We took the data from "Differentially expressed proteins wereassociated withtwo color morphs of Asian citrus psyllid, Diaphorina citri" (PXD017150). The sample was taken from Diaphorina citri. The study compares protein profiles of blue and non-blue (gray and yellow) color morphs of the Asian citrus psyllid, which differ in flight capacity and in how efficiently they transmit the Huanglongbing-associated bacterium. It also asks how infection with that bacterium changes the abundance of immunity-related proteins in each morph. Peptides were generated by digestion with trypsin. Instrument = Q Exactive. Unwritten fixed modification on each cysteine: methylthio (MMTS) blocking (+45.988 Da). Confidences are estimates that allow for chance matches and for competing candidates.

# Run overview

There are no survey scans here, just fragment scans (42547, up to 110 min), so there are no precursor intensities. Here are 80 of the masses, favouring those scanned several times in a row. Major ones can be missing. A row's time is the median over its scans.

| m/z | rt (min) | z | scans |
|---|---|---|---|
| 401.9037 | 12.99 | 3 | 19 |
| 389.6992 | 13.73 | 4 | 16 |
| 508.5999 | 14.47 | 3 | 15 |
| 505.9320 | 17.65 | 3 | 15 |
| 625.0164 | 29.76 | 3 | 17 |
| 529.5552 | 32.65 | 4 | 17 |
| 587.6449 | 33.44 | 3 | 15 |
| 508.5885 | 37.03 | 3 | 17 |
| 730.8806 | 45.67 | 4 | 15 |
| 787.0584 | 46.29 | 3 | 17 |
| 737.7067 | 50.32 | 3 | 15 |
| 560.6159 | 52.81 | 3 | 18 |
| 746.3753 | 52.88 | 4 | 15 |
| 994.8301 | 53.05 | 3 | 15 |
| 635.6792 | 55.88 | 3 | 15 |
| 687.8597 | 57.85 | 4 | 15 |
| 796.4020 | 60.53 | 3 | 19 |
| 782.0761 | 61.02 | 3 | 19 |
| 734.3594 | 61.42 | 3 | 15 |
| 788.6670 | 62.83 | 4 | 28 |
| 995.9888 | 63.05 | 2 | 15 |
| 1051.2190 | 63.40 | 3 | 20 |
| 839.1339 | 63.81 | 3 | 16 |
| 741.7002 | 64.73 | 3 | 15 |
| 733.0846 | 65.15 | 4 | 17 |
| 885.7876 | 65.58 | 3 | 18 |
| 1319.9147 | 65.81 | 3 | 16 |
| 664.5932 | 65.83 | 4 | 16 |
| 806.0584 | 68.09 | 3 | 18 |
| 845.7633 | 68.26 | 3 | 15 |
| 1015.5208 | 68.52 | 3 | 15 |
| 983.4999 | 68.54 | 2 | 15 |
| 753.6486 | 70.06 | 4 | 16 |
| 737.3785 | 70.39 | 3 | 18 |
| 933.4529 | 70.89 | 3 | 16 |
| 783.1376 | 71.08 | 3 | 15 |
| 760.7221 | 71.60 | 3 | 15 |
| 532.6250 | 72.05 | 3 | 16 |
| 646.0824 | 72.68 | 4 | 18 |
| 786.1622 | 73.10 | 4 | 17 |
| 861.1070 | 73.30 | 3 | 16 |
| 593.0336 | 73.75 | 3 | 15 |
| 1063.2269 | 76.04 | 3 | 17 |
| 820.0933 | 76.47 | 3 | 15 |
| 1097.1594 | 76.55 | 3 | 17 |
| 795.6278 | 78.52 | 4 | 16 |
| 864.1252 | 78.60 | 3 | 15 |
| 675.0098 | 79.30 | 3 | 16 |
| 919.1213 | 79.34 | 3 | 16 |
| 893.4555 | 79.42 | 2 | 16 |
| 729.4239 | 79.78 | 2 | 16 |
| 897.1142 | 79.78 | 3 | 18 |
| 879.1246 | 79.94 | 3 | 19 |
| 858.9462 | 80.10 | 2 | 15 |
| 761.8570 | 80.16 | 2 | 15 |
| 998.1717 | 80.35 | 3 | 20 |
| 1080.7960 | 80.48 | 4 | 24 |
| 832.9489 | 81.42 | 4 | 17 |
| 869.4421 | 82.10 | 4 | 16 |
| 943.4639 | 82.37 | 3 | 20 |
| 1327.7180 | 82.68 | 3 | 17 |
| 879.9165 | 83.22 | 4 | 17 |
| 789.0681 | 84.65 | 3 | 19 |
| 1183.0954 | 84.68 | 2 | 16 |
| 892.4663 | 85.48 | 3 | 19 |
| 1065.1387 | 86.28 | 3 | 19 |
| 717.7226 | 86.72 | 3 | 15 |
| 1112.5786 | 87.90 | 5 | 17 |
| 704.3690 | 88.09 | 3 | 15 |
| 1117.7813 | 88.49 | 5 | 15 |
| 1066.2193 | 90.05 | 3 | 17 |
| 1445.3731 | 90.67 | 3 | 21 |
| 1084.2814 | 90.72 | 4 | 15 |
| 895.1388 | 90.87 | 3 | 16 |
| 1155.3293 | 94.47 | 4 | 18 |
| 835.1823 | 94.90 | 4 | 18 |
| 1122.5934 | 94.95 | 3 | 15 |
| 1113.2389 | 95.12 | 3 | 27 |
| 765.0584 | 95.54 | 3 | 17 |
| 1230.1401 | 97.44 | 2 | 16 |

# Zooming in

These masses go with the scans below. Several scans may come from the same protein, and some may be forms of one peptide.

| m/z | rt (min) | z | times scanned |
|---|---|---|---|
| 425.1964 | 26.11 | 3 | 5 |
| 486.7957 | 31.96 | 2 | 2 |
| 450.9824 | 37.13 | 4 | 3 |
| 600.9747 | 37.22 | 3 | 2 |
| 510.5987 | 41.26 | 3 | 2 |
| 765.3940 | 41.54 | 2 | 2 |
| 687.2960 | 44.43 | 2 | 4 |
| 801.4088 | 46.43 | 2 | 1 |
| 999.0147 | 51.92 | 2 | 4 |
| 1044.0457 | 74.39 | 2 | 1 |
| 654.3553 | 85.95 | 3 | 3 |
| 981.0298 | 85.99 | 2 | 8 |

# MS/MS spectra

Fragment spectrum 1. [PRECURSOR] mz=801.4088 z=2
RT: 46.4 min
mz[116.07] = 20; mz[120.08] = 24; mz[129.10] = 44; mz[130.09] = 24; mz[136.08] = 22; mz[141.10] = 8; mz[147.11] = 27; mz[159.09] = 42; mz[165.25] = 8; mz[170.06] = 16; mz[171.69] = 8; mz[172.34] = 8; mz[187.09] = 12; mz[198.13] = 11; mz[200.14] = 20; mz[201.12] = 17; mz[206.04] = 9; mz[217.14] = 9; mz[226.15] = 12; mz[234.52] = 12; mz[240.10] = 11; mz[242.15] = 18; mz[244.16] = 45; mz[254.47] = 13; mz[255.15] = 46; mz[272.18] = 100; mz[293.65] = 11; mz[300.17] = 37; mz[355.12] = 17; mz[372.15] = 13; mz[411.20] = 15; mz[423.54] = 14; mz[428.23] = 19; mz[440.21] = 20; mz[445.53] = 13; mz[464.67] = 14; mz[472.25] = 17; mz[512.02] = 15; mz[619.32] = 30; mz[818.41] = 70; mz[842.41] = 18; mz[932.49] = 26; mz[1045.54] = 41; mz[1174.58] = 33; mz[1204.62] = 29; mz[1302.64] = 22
Identified fragments: 120.08 imm(F), 129.10 y1-H2O+, 130.09 y1-NH3+, 147.11 y1+, 159.09 imm(W), 226.15 y2-H2O+, 242.15 int. IQ, 244.16 y2+, 272.18 a2+, 300.17 b2+, 372.15 int. QEN, 411.20 b3-NH3+, 428.23 b3+, 472.25 y5+, 619.32 y6+, 818.41 y8+, 1045.54 y10+, 1174.58 y11+, 1302.64 y12+
Best match: WIQENIAQFGGNPK
Conf.: 99%
Other contenders: none

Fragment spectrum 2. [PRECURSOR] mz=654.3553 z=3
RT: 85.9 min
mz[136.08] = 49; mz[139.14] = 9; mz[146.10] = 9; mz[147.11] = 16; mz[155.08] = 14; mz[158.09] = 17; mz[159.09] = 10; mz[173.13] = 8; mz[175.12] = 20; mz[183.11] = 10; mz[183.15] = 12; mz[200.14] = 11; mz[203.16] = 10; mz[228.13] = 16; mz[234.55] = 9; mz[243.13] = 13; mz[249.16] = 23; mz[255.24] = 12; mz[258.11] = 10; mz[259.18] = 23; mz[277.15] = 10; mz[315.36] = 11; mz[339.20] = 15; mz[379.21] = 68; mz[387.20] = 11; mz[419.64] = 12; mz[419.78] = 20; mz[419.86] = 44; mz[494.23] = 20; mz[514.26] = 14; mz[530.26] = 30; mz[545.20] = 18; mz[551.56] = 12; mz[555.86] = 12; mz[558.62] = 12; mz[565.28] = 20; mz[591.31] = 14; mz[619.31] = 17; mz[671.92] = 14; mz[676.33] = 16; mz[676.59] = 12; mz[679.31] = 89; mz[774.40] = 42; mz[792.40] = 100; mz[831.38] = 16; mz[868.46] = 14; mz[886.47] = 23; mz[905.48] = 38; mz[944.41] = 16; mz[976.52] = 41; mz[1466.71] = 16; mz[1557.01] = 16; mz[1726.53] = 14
Identified fragments: 136.08 imm(Y), 155.08 int. GP, 158.09 y1-NH3+, 175.12 y1+, 200.14 int. LN-CO, 228.13 int. LN, 249.16 a2+, 277.15 b2+, 379.21 y3+, 494.23 y4+, 565.28 y5+, 591.31 a5+, 619.31 b5+, 676.33 b6+, 679.31 y6+, 774.40 y7-H2O+, 792.40 y7+, 868.46 b8-H2O+, 886.47 b8+, 905.48 y8+, 976.52 y9+
Best match: YLNDIGPLVAIINADGFR
Conf.: 99%
Other contenders: none

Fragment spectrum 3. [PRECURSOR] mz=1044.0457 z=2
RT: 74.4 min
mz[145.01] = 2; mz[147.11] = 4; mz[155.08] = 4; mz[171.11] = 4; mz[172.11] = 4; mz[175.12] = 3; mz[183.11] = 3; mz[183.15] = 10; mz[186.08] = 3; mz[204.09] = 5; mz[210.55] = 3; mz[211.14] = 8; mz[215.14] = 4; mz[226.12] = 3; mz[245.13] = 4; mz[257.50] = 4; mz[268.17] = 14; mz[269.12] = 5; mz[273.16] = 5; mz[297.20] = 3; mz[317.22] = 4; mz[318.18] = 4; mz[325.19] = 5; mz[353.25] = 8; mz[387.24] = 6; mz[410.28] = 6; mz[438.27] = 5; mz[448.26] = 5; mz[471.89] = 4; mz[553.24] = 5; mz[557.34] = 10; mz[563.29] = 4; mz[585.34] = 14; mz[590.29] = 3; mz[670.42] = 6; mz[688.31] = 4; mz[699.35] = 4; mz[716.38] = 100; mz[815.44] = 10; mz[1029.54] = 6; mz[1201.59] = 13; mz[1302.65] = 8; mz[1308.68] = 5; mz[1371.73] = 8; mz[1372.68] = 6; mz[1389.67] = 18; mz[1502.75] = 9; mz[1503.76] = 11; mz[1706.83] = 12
Identified fragments: 147.11 y1+, 155.08 int. GP, 171.11 b2+, 183.15 int. PL-CO, 211.14 int. PL, 268.17 b3+, 269.12 int. PGN, 317.22 y3+, 318.18 int. LGF, 325.19 int. GPLG, 410.28 a5+, 438.27 b5+, 448.26 y4+, 557.34 a6+, 585.34 b6+, 699.35 y7-NH3+, 716.38 y7+, 815.44 y8+, 1029.54 y10+, 1201.59 y12+, 1389.67 y14+, 1502.75 y15+, 1503.76 y15+ 13C, 1706.83 y17+
Best match: LGPLGFLSTGDDVVPGNMGLK
Conf.: 99%
Other contenders: none

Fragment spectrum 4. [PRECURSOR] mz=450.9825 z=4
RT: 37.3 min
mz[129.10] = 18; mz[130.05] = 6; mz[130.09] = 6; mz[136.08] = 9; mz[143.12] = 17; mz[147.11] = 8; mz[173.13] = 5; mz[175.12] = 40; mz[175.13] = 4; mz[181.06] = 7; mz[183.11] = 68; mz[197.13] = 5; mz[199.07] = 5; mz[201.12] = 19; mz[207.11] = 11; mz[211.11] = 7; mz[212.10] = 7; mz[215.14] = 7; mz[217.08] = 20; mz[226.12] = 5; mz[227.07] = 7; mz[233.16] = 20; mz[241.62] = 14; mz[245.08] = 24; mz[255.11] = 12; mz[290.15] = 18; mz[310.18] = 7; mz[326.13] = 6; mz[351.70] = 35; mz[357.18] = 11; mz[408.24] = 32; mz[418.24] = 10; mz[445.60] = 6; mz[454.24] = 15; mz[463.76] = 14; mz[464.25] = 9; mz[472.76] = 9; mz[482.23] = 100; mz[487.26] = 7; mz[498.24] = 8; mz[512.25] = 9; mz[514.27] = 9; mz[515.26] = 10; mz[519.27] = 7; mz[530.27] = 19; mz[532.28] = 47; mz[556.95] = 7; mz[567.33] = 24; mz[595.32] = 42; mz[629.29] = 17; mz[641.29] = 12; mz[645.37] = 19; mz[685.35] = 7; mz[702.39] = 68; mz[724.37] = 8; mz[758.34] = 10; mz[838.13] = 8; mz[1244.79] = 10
Identified fragments: 175.12 y1+, 201.12 a2+, 211.11 b2-H2O+, 217.08 int. ED-CO, 227.07 int. ED-H2O, 241.62 b4-H2O++, 245.08 int. ED, 290.15 y2+, 326.13 b3-H2O+, 351.70 y6++, 408.24 y7++, 418.24 y3+, 463.76 y8-H2O++, 464.25 y8-NH3++, 472.76 y8++, 482.23 b4-H2O+, 514.27 y4-H2O+, 515.26 y4-NH3+, 530.27 y9++, 532.28 y4+, 595.32 b5-H2O+, 645.37 y5+, 685.35 y6-NH3+, 702.39 y6+, 724.37 b6-H2O+
Best match: EVDRLEDELGLNKDR
Conf.: 99%
Other contenders: none

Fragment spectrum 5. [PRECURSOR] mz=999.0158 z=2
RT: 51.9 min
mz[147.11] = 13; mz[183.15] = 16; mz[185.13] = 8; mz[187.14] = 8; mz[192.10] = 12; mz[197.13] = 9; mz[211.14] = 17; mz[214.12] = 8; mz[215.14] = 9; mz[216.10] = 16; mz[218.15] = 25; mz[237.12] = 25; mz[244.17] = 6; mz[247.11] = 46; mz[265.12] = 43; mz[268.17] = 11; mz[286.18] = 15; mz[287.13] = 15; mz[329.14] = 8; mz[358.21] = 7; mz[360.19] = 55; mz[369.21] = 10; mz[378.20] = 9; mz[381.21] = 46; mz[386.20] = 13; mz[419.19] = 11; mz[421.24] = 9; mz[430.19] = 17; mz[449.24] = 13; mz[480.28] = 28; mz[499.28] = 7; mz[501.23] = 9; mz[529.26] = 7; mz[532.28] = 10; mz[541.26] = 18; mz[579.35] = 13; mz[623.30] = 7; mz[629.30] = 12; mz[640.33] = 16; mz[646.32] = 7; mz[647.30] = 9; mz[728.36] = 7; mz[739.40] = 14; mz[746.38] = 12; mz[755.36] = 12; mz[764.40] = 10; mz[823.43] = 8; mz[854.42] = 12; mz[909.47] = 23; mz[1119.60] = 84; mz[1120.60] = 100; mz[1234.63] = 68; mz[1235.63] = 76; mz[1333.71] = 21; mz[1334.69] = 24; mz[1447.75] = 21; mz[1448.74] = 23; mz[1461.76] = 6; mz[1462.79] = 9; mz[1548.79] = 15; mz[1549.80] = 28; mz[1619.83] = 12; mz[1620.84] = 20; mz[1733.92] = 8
Identified fragments: 147.11 y1+, 183.15 int. PI-CO, 185.13 int. IA, 187.14 int. TI-CO, 197.13 int. TI-H2O, 211.14 int. PI, 214.12 int. NV, 215.14 int. TI, 216.10 int. TN, 218.15 y2+, 237.12 a2+, 247.11 b2-H2O+, 265.12 b2+, 268.17 int. TIA-H2O, 286.18 int. TIA, 287.13 int. ATN, 329.14 int. NVD, 360.19 b3-H2O+, 378.20 b3+, 381.21 y3+, 386.20 int. ATNV, 421.24 a4+, 430.19 int. TNVD, 449.24 b4+, 480.28 y4+, 532.28 b5-H2O+, 541.26 int. PISNE, 579.35 y5+, 640.33 int. PISNEV, 646.32 b6-H2O+, 647.30 b6-NH3+, 909.47 y8+, 1119.60 y10+, 1120.60 y10+ 13C, 1234.63 y11+, 1235.63 y11+ 13C, 1333.71 y12+, 1447.75 y13+, 1548.79 y14+, 1619.83 y15+, 1620.84 y15+ 13C
Best match: YTIATNVDPISNEVVYAK
Conf.: 99%
Other contenders: none

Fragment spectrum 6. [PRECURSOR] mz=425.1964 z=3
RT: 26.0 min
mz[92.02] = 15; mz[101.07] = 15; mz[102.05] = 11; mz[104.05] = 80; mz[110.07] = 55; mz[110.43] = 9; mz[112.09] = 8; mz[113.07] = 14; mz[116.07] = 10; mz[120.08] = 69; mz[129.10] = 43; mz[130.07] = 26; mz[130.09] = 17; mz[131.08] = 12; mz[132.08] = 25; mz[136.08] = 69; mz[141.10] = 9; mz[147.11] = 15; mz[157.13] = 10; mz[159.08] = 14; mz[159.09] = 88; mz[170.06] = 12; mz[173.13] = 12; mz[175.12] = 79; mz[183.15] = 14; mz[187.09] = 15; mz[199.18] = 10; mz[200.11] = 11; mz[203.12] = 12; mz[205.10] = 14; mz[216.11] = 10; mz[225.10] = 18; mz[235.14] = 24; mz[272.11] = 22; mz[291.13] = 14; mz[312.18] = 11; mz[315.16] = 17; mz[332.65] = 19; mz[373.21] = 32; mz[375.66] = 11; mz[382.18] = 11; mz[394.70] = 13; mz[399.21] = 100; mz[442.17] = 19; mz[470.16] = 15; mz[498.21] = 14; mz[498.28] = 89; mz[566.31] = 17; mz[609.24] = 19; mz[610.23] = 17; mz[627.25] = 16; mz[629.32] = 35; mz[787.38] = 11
Identified fragments: none made
Best match: no confident match

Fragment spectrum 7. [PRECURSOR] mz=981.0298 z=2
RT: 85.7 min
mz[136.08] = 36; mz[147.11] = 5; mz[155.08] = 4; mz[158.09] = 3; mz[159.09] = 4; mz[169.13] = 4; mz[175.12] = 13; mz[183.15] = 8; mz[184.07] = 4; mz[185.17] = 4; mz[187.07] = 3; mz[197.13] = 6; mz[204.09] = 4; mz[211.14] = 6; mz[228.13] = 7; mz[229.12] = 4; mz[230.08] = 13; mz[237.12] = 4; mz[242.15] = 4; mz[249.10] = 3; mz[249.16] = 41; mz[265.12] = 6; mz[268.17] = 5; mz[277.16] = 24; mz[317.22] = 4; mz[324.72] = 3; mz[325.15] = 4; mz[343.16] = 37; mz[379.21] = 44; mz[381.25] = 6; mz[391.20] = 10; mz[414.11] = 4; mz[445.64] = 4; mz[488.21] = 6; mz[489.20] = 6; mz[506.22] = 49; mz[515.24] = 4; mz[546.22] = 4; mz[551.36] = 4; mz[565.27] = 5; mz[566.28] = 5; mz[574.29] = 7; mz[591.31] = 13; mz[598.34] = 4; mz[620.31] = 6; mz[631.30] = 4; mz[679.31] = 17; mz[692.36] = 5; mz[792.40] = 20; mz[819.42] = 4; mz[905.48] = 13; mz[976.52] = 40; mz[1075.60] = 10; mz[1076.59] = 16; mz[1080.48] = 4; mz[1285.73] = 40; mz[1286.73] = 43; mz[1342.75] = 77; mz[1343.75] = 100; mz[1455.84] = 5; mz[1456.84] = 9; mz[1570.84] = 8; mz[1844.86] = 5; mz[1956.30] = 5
Same neutral mass as scan 2, at another charge and at about the same time. The peaks in common include that scan's b2+, y1+, y3+, y5+, y6+, y7+, y8+ and y9+.
Identified fragments: 136.08 imm(Y), 155.08 int. GP, 158.09 y1-NH3+, 175.12 y1+, 183.15 int. PL-CO, 187.07 int. AD, 211.14 int. PL, 228.13 int. LN, 229.12 int. DI, 230.08 int. ND, 249.16 a2+, 268.17 int. IGP, 277.16 b2+, 343.16 int. LND, 379.21 y3+, 381.25 int. IGPL, 391.20 b3+, 488.21 b4-H2O+, 506.22 b4+, 565.27 y5+, 679.31 y6+, 792.40 y7+, 905.48 y8+, 976.52 y9+, 1075.60 y10+, 1285.73 y12+, 1286.73 y12+ 13C, 1342.75 y13+, 1343.75 y13+ 13C, 1455.84 y14+, 1570.84 y15+
Best match: YLNDIGPLVAIINADGFR
Conf.: 99%
Other contenders: none

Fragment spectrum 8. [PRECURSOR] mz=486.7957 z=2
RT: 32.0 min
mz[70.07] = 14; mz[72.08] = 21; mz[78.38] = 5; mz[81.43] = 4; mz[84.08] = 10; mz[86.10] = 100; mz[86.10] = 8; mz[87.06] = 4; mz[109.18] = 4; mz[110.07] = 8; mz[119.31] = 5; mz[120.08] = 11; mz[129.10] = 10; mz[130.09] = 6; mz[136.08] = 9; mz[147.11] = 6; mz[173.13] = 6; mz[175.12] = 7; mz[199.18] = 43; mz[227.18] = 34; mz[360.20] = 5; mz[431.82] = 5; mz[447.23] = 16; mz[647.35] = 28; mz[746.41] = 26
Identified fragments: 72.08 imm(V), 84.08 imm(K-NH3), 86.10 imm(L/I), 129.10 y1-H2O+, 130.09 y1-NH3+, 147.11 y1+, 199.18 a2+, 227.18 b2+, 647.35 y5+, 746.41 y6+
Best match: LLVQDRTK
Conf.: 60%
Other contenders: none

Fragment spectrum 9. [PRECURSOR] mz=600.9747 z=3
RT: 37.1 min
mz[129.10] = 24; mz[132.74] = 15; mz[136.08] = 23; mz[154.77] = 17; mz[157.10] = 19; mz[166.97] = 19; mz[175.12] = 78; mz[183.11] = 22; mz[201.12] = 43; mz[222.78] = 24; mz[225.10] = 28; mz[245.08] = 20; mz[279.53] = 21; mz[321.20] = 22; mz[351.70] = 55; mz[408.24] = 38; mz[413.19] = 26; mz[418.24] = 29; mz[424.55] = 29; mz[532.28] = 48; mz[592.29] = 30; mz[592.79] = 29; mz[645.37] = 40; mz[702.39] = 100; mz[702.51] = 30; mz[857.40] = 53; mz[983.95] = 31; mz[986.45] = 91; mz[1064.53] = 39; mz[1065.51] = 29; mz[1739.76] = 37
Same neutral mass as scan 4, at another charge and at about the same time. The peaks in common include scan 4's y1+, y3+, y4+, y5+, y6+, y6++ and y7++.
Identified fragments: 175.12 y1+, 201.12 a2+, 245.08 int. ED, 351.70 y6++, 408.24 y7++, 418.24 y3+, 532.28 y4+, 645.37 y5+, 702.39 y6+, 857.40 b7+, 986.45 b8+
Best match: EVDRLEDELGLNKDR
Conf.: 99%
Other contenders: none

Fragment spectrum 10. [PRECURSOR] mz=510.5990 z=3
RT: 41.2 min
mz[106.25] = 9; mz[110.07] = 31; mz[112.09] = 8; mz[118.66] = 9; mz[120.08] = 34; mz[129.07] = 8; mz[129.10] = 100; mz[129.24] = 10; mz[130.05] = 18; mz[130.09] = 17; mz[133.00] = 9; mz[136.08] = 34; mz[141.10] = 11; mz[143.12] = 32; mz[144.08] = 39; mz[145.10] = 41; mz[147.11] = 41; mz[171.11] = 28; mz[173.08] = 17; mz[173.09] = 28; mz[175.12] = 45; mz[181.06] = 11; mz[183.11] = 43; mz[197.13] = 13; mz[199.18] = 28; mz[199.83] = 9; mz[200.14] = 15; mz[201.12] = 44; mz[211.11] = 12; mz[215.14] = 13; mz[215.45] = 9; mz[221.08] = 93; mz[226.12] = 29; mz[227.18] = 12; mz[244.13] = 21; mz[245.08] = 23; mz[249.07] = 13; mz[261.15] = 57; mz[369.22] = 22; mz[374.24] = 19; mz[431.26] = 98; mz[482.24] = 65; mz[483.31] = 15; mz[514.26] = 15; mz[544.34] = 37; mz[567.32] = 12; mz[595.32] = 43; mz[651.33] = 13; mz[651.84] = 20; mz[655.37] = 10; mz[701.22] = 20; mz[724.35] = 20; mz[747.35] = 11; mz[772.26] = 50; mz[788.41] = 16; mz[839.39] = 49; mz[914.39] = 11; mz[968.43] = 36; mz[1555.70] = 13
Against scan 4, the neutral mass is about 271.13 Da lighter. Shifted by that mass: that scan's y3+ to 147.11 (y1+ here), y4+ to 261.15 (y2+ here), y5+ to 374.24 (y3+ here), y6+ to 431.26 (y4+ here).
Identified fragments: 112.09 imm(R-NH3), 129.10 y1-H2O+, 130.09 y1-NH3+, 147.11 y1+, 201.12 a2+, 211.11 b2-H2O+, 244.13 y2-NH3+, 261.15 y2+, 374.24 y3+, 431.26 y4+, 482.24 b4-H2O+, 514.26 int. DRLE, 544.34 y5+, 595.32 b5-H2O+, 651.33 y11++, 655.37 y6-H2O+, 724.35 b6-H2O+, 788.41 y7+, 839.39 b7-H2O+, 968.43 b8-H2O+
Best match: EVDRLEDELGLNK
Conf.: 99%
Other contenders: none

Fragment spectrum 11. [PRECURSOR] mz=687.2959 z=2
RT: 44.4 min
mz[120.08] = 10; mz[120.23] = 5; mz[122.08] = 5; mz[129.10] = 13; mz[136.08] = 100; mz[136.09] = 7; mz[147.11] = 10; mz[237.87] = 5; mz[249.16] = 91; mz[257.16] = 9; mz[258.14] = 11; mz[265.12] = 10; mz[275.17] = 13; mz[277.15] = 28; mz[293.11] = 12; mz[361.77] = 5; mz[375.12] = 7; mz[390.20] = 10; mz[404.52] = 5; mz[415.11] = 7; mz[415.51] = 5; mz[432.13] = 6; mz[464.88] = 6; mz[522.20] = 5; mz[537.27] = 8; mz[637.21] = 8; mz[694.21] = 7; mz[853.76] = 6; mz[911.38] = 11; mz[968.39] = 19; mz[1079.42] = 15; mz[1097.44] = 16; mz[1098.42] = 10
Identified fragments: 120.08 imm(F), 129.10 y1-H2O+, 136.08 imm(Y), 147.11 y1+, 249.16 a2+, 257.16 y2-H2O+, 258.14 y2-NH3+, 265.12 int. YE-CO, 275.17 y2+, 277.15 b2+, 293.11 int. YE, 390.20 y3+, 537.27 y4+, 637.21 int. PCQFD, 911.38 y7+, 968.39 y8+, 1079.42 y9-H2O+, 1097.44 y9+
Best match: IYEGPCQFDQK
Conf.: 99%
Other contenders: none

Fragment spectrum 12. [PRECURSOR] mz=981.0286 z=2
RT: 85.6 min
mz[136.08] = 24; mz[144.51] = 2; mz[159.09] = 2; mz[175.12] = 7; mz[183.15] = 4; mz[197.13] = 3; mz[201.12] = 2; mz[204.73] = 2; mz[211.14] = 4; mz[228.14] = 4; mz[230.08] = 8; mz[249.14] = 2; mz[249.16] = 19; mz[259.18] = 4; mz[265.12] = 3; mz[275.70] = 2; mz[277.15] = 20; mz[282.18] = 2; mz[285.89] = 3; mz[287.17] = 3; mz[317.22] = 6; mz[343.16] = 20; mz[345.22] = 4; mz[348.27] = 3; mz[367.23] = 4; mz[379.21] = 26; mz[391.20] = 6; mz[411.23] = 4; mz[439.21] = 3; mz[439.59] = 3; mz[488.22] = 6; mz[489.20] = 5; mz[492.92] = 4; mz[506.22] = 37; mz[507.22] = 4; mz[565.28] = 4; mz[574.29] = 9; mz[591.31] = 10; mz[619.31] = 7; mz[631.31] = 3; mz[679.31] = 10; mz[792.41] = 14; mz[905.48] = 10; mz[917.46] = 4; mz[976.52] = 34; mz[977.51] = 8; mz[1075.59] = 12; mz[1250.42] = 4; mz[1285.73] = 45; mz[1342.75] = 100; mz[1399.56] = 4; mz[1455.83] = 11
Same neutral mass as scan 2, in a different charge state and at about the same time. Recurring here: scan 2's b5+, y1+, y3+, y5+, y6+, y7+, y8+ and y9+.
Identified fragments: 136.08 imm(Y), 175.12 y1+, 183.15 int. PL-CO, 211.14 int. PL, 228.14 int. LN, 230.08 int. ND, 249.16 a2+, 277.15 b2+, 343.16 int. LND, 367.23 int. GPLV, 379.21 y3+, 391.20 b3+, 488.22 b4-H2O+, 489.20 b4-NH3+, 506.22 b4+, 565.28 y5+, 591.31 a5+, 619.31 b5+, 679.31 y6+, 792.41 y7+, 905.48 y8+, 976.52 y9+, 1075.59 y10+, 1285.73 y12+, 1342.75 y13+, 1455.83 y14+
Best match: YLNDIGPLVAIINADGFR
Conf.: 99%
Other contenders: none

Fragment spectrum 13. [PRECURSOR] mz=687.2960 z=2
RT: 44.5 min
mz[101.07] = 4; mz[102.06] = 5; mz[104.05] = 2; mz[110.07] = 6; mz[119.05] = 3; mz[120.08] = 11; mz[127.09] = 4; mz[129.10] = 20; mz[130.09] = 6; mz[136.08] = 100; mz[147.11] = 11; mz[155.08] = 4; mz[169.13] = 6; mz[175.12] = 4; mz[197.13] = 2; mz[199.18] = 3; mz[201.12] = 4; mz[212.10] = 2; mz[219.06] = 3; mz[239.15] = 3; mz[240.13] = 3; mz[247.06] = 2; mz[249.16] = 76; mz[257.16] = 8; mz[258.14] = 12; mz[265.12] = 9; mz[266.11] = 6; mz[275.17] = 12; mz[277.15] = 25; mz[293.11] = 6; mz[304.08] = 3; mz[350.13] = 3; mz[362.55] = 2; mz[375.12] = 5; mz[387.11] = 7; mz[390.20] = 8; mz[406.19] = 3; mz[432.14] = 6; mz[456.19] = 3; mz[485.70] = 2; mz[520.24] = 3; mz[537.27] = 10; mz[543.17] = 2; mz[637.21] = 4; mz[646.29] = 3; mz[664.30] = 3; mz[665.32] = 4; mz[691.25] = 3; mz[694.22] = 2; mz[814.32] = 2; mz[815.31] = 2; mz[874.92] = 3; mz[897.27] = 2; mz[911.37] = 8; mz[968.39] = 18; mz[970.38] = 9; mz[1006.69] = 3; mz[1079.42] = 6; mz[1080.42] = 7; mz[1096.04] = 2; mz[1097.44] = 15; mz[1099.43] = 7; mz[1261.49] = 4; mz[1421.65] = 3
The same precursor as scan 11 and at about the same time. Recurring here: scan 11's b2+, y1+, y2+, y3+, y4+, y7+, y8+ and y9+.
Identified fragments: 101.07 imm(Q), 102.06 imm(E), 120.08 imm(F), 127.09 int. GP-CO, 129.10 y1-H2O+, 130.09 y1-NH3+, 136.08 imm(Y), 147.11 y1+, 155.08 int. GP, 219.06 int. PC-CO, 247.06 int. PC, 249.16 a2+, 257.16 y2-H2O+, 258.14 y2-NH3+, 265.12 int. YE-CO, 275.17 y2+, 277.15 b2+, 293.11 int. YE, 304.08 int. GPC, 350.13 int. YEG, 375.12 int. PCQ, 390.20 y3+, 406.19 b3+, 432.14 int. GPCQ, 456.19 y7++, 520.24 y4-NH3+, 537.27 y4+, 637.21 int. PCQFD, 665.32 y5+, 691.25 b6-H2O+, 814.32 y6+, 911.37 y7+, 968.39 y8+, 1079.42 y9-H2O+, 1080.42 y9-NH3+, 1097.44 y9+, 1099.43 b9+
Best match: IYEGPCQFDQK
Conf.: 99%
Other contenders: none

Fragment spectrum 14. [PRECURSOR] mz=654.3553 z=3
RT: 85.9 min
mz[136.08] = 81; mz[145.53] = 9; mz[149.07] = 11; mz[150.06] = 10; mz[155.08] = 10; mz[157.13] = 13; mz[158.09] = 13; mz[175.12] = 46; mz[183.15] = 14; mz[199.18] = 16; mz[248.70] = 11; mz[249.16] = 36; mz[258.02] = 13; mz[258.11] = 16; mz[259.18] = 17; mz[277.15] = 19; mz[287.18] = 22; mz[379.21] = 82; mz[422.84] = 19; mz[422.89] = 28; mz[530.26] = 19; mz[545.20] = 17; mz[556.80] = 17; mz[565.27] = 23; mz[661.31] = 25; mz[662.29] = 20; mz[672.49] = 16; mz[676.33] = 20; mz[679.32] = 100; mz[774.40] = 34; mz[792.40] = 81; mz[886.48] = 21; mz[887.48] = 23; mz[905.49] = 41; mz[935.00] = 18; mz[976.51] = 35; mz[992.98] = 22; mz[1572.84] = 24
Same precursor as scan 2 and at about the same time. Recurring here: that scan's b6+, y1+, y3+, y5+, y6+, y7+, y8+ and y9+.
Identified fragments: 136.08 imm(Y), 155.08 int. GP, 158.09 y1-NH3+, 175.12 y1+, 249.16 a2+, 277.15 b2+, 379.21 y3+, 565.27 y5+, 661.31 y6-H2O+, 662.29 y6-NH3+, 676.33 b6+, 679.32 y6+, 792.40 y7+, 887.48 y8-H2O+, 905.49 y8+, 976.51 y9+
Best match: YLNDIGPLVAIINADGFR
Conf.: 99%
Other contenders: none

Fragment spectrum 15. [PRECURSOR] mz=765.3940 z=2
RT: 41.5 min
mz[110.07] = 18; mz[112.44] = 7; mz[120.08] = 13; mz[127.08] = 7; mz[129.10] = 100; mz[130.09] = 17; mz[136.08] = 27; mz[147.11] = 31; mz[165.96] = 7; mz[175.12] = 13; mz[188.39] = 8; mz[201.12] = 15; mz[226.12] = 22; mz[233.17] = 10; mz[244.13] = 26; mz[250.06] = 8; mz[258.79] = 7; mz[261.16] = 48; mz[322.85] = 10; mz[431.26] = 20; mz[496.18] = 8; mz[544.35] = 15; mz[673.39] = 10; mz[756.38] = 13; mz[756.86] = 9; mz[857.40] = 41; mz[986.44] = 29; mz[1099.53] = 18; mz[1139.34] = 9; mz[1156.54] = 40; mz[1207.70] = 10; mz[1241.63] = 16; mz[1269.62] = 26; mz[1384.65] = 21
Same neutral mass as scan 10, at another charge and at about the same time. Recurring here: that scan's y1+, y2+, y4+ and y5+.
Identified fragments: 129.10 y1-H2O+, 130.09 y1-NH3+, 147.11 y1+, 201.12 a2+, 244.13 y2-NH3+, 261.16 y2+, 431.26 y4+, 544.35 y5+, 673.39 y6+, 756.38 p-H2O++, 857.40 b7+, 986.44 b8+, 1099.53 b9+, 1156.54 b10+, 1241.63 a11+, 1269.62 b11+
Best match: EVDRLEDELGLNK
Conf.: 99%
Other contenders: none

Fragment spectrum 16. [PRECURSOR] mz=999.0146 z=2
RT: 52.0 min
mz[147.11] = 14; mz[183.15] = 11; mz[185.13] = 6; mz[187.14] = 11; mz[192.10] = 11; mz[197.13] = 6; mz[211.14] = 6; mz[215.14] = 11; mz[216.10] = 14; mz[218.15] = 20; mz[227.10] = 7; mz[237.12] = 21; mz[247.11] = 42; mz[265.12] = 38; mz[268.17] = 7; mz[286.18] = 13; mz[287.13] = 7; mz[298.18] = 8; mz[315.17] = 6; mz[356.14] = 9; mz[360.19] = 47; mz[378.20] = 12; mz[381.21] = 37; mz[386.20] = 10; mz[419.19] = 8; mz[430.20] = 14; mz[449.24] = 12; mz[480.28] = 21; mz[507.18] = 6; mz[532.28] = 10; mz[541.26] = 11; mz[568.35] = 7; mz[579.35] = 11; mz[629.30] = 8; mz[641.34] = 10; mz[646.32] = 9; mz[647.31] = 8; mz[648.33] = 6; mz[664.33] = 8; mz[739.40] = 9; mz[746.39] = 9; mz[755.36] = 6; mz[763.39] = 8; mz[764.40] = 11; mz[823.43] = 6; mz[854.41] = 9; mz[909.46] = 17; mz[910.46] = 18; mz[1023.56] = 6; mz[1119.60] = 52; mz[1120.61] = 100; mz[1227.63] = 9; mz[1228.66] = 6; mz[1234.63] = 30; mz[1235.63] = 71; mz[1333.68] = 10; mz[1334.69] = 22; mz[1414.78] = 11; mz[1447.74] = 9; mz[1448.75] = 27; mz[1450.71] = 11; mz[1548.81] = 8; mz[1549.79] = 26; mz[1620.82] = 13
Same precursor as scan 5 and at about the same time. The peaks in common include that scan's y2+, y3+, y4+, y5+, y8+, y10+, y11+ and y13+.
Identified fragments: 147.11 y1+, 183.15 int. PI-CO, 185.13 int. IA, 187.14 int. TI-CO, 197.13 int. TI-H2O, 211.14 int. PI, 215.14 int. TI, 216.10 int. TN, 218.15 y2+, 237.12 a2+, 247.11 b2-H2O+, 265.12 b2+, 268.17 int. TIA-H2O, 286.18 int. TIA, 287.13 int. ATN, 298.18 int. PIS, 315.17 int. TNV, 360.19 b3-H2O+, 378.20 b3+, 381.21 y3+, 386.20 int. ATNV, 430.20 int. TNVD, 449.24 b4+, 480.28 y4+, 532.28 b5-H2O+, 541.26 int. PISNE, 579.35 y5+, 646.32 b6-H2O+, 647.31 b6-NH3+, 664.33 b6+, 763.39 b7+, 909.46 y8+, 910.46 y8+ 13C, 1119.60 y10+, 1234.63 y11+, 1447.74 y13+
Best match: YTIATNVDPISNEVVYAK
Conf.: 99%
Other contenders: none

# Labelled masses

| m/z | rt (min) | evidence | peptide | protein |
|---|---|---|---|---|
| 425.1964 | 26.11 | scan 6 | unknown | - |
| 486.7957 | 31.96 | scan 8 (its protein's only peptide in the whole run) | LLVQDRTK (uncertain) | Protein kinase DC2 isoform X1 (A0A3Q0IWP8), if the peptide is right (rests on one peptide) |
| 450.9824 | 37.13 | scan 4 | EVDRLEDELGLNKDR | Tropomyosin-1 isoform X1 (A0A1S4EA30) |
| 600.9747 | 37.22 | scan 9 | EVDRLEDELGLNKDR | Tropomyosin-1 isoform X1 (A0A1S4EA30) |
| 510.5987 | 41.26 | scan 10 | EVDRLEDELGLNK | Tropomyosin-1 isoform X1 (A0A1S4EA30) |
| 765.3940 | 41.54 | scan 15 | EVDRLEDELGLNK | Tropomyosin-1 isoform X1 (A0A1S4EA30) |
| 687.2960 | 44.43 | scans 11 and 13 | IYEGPCQFDQK | Ervatamin-C-like (A0A1S3DBH8) |
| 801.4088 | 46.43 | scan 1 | WIQENIAQFGGNPK | Carboxylic ester hydrolase (A0A0A0WDA2) |
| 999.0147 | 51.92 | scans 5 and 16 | YTIATNVDPISNEVVYAK | Ervatamin-C-like (A0A1S3DBH8) |
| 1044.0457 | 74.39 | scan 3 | LGPLGFLSTGDDVVPGNMGLK | Carboxylic ester hydrolase (A0A0A0WDA2) |
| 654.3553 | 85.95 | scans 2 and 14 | YLNDIGPLVAIINADGFR | Ervatamin-C-like (A0A1S3DBH8) |
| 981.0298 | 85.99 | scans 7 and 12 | YLNDIGPLVAIINADGFR | Ervatamin-C-like (A0A1S3DBH8) |

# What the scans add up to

- Scans 1 and 3: 2 peptides of Carboxylic ester hydrolase (A0A0A0WDA2). These scans cover residues 167-187 and 195-208 of its 569 residues.
- Scans 2, 5, 7, 11, 12, 13, 14 and 16: 3 peptides of Ervatamin-C-like (LOC103515421, A0A1S3DBH8). These scans cover residues 229-239 and 249-284 of its 324 residues.
- Scans 4, 9, 10 and 15: 2 peptides of Tropomyosin-1 isoform X1 (LOC103507752, A0A1S4EA30). These scans cover residues 252-266 of its 284 residues.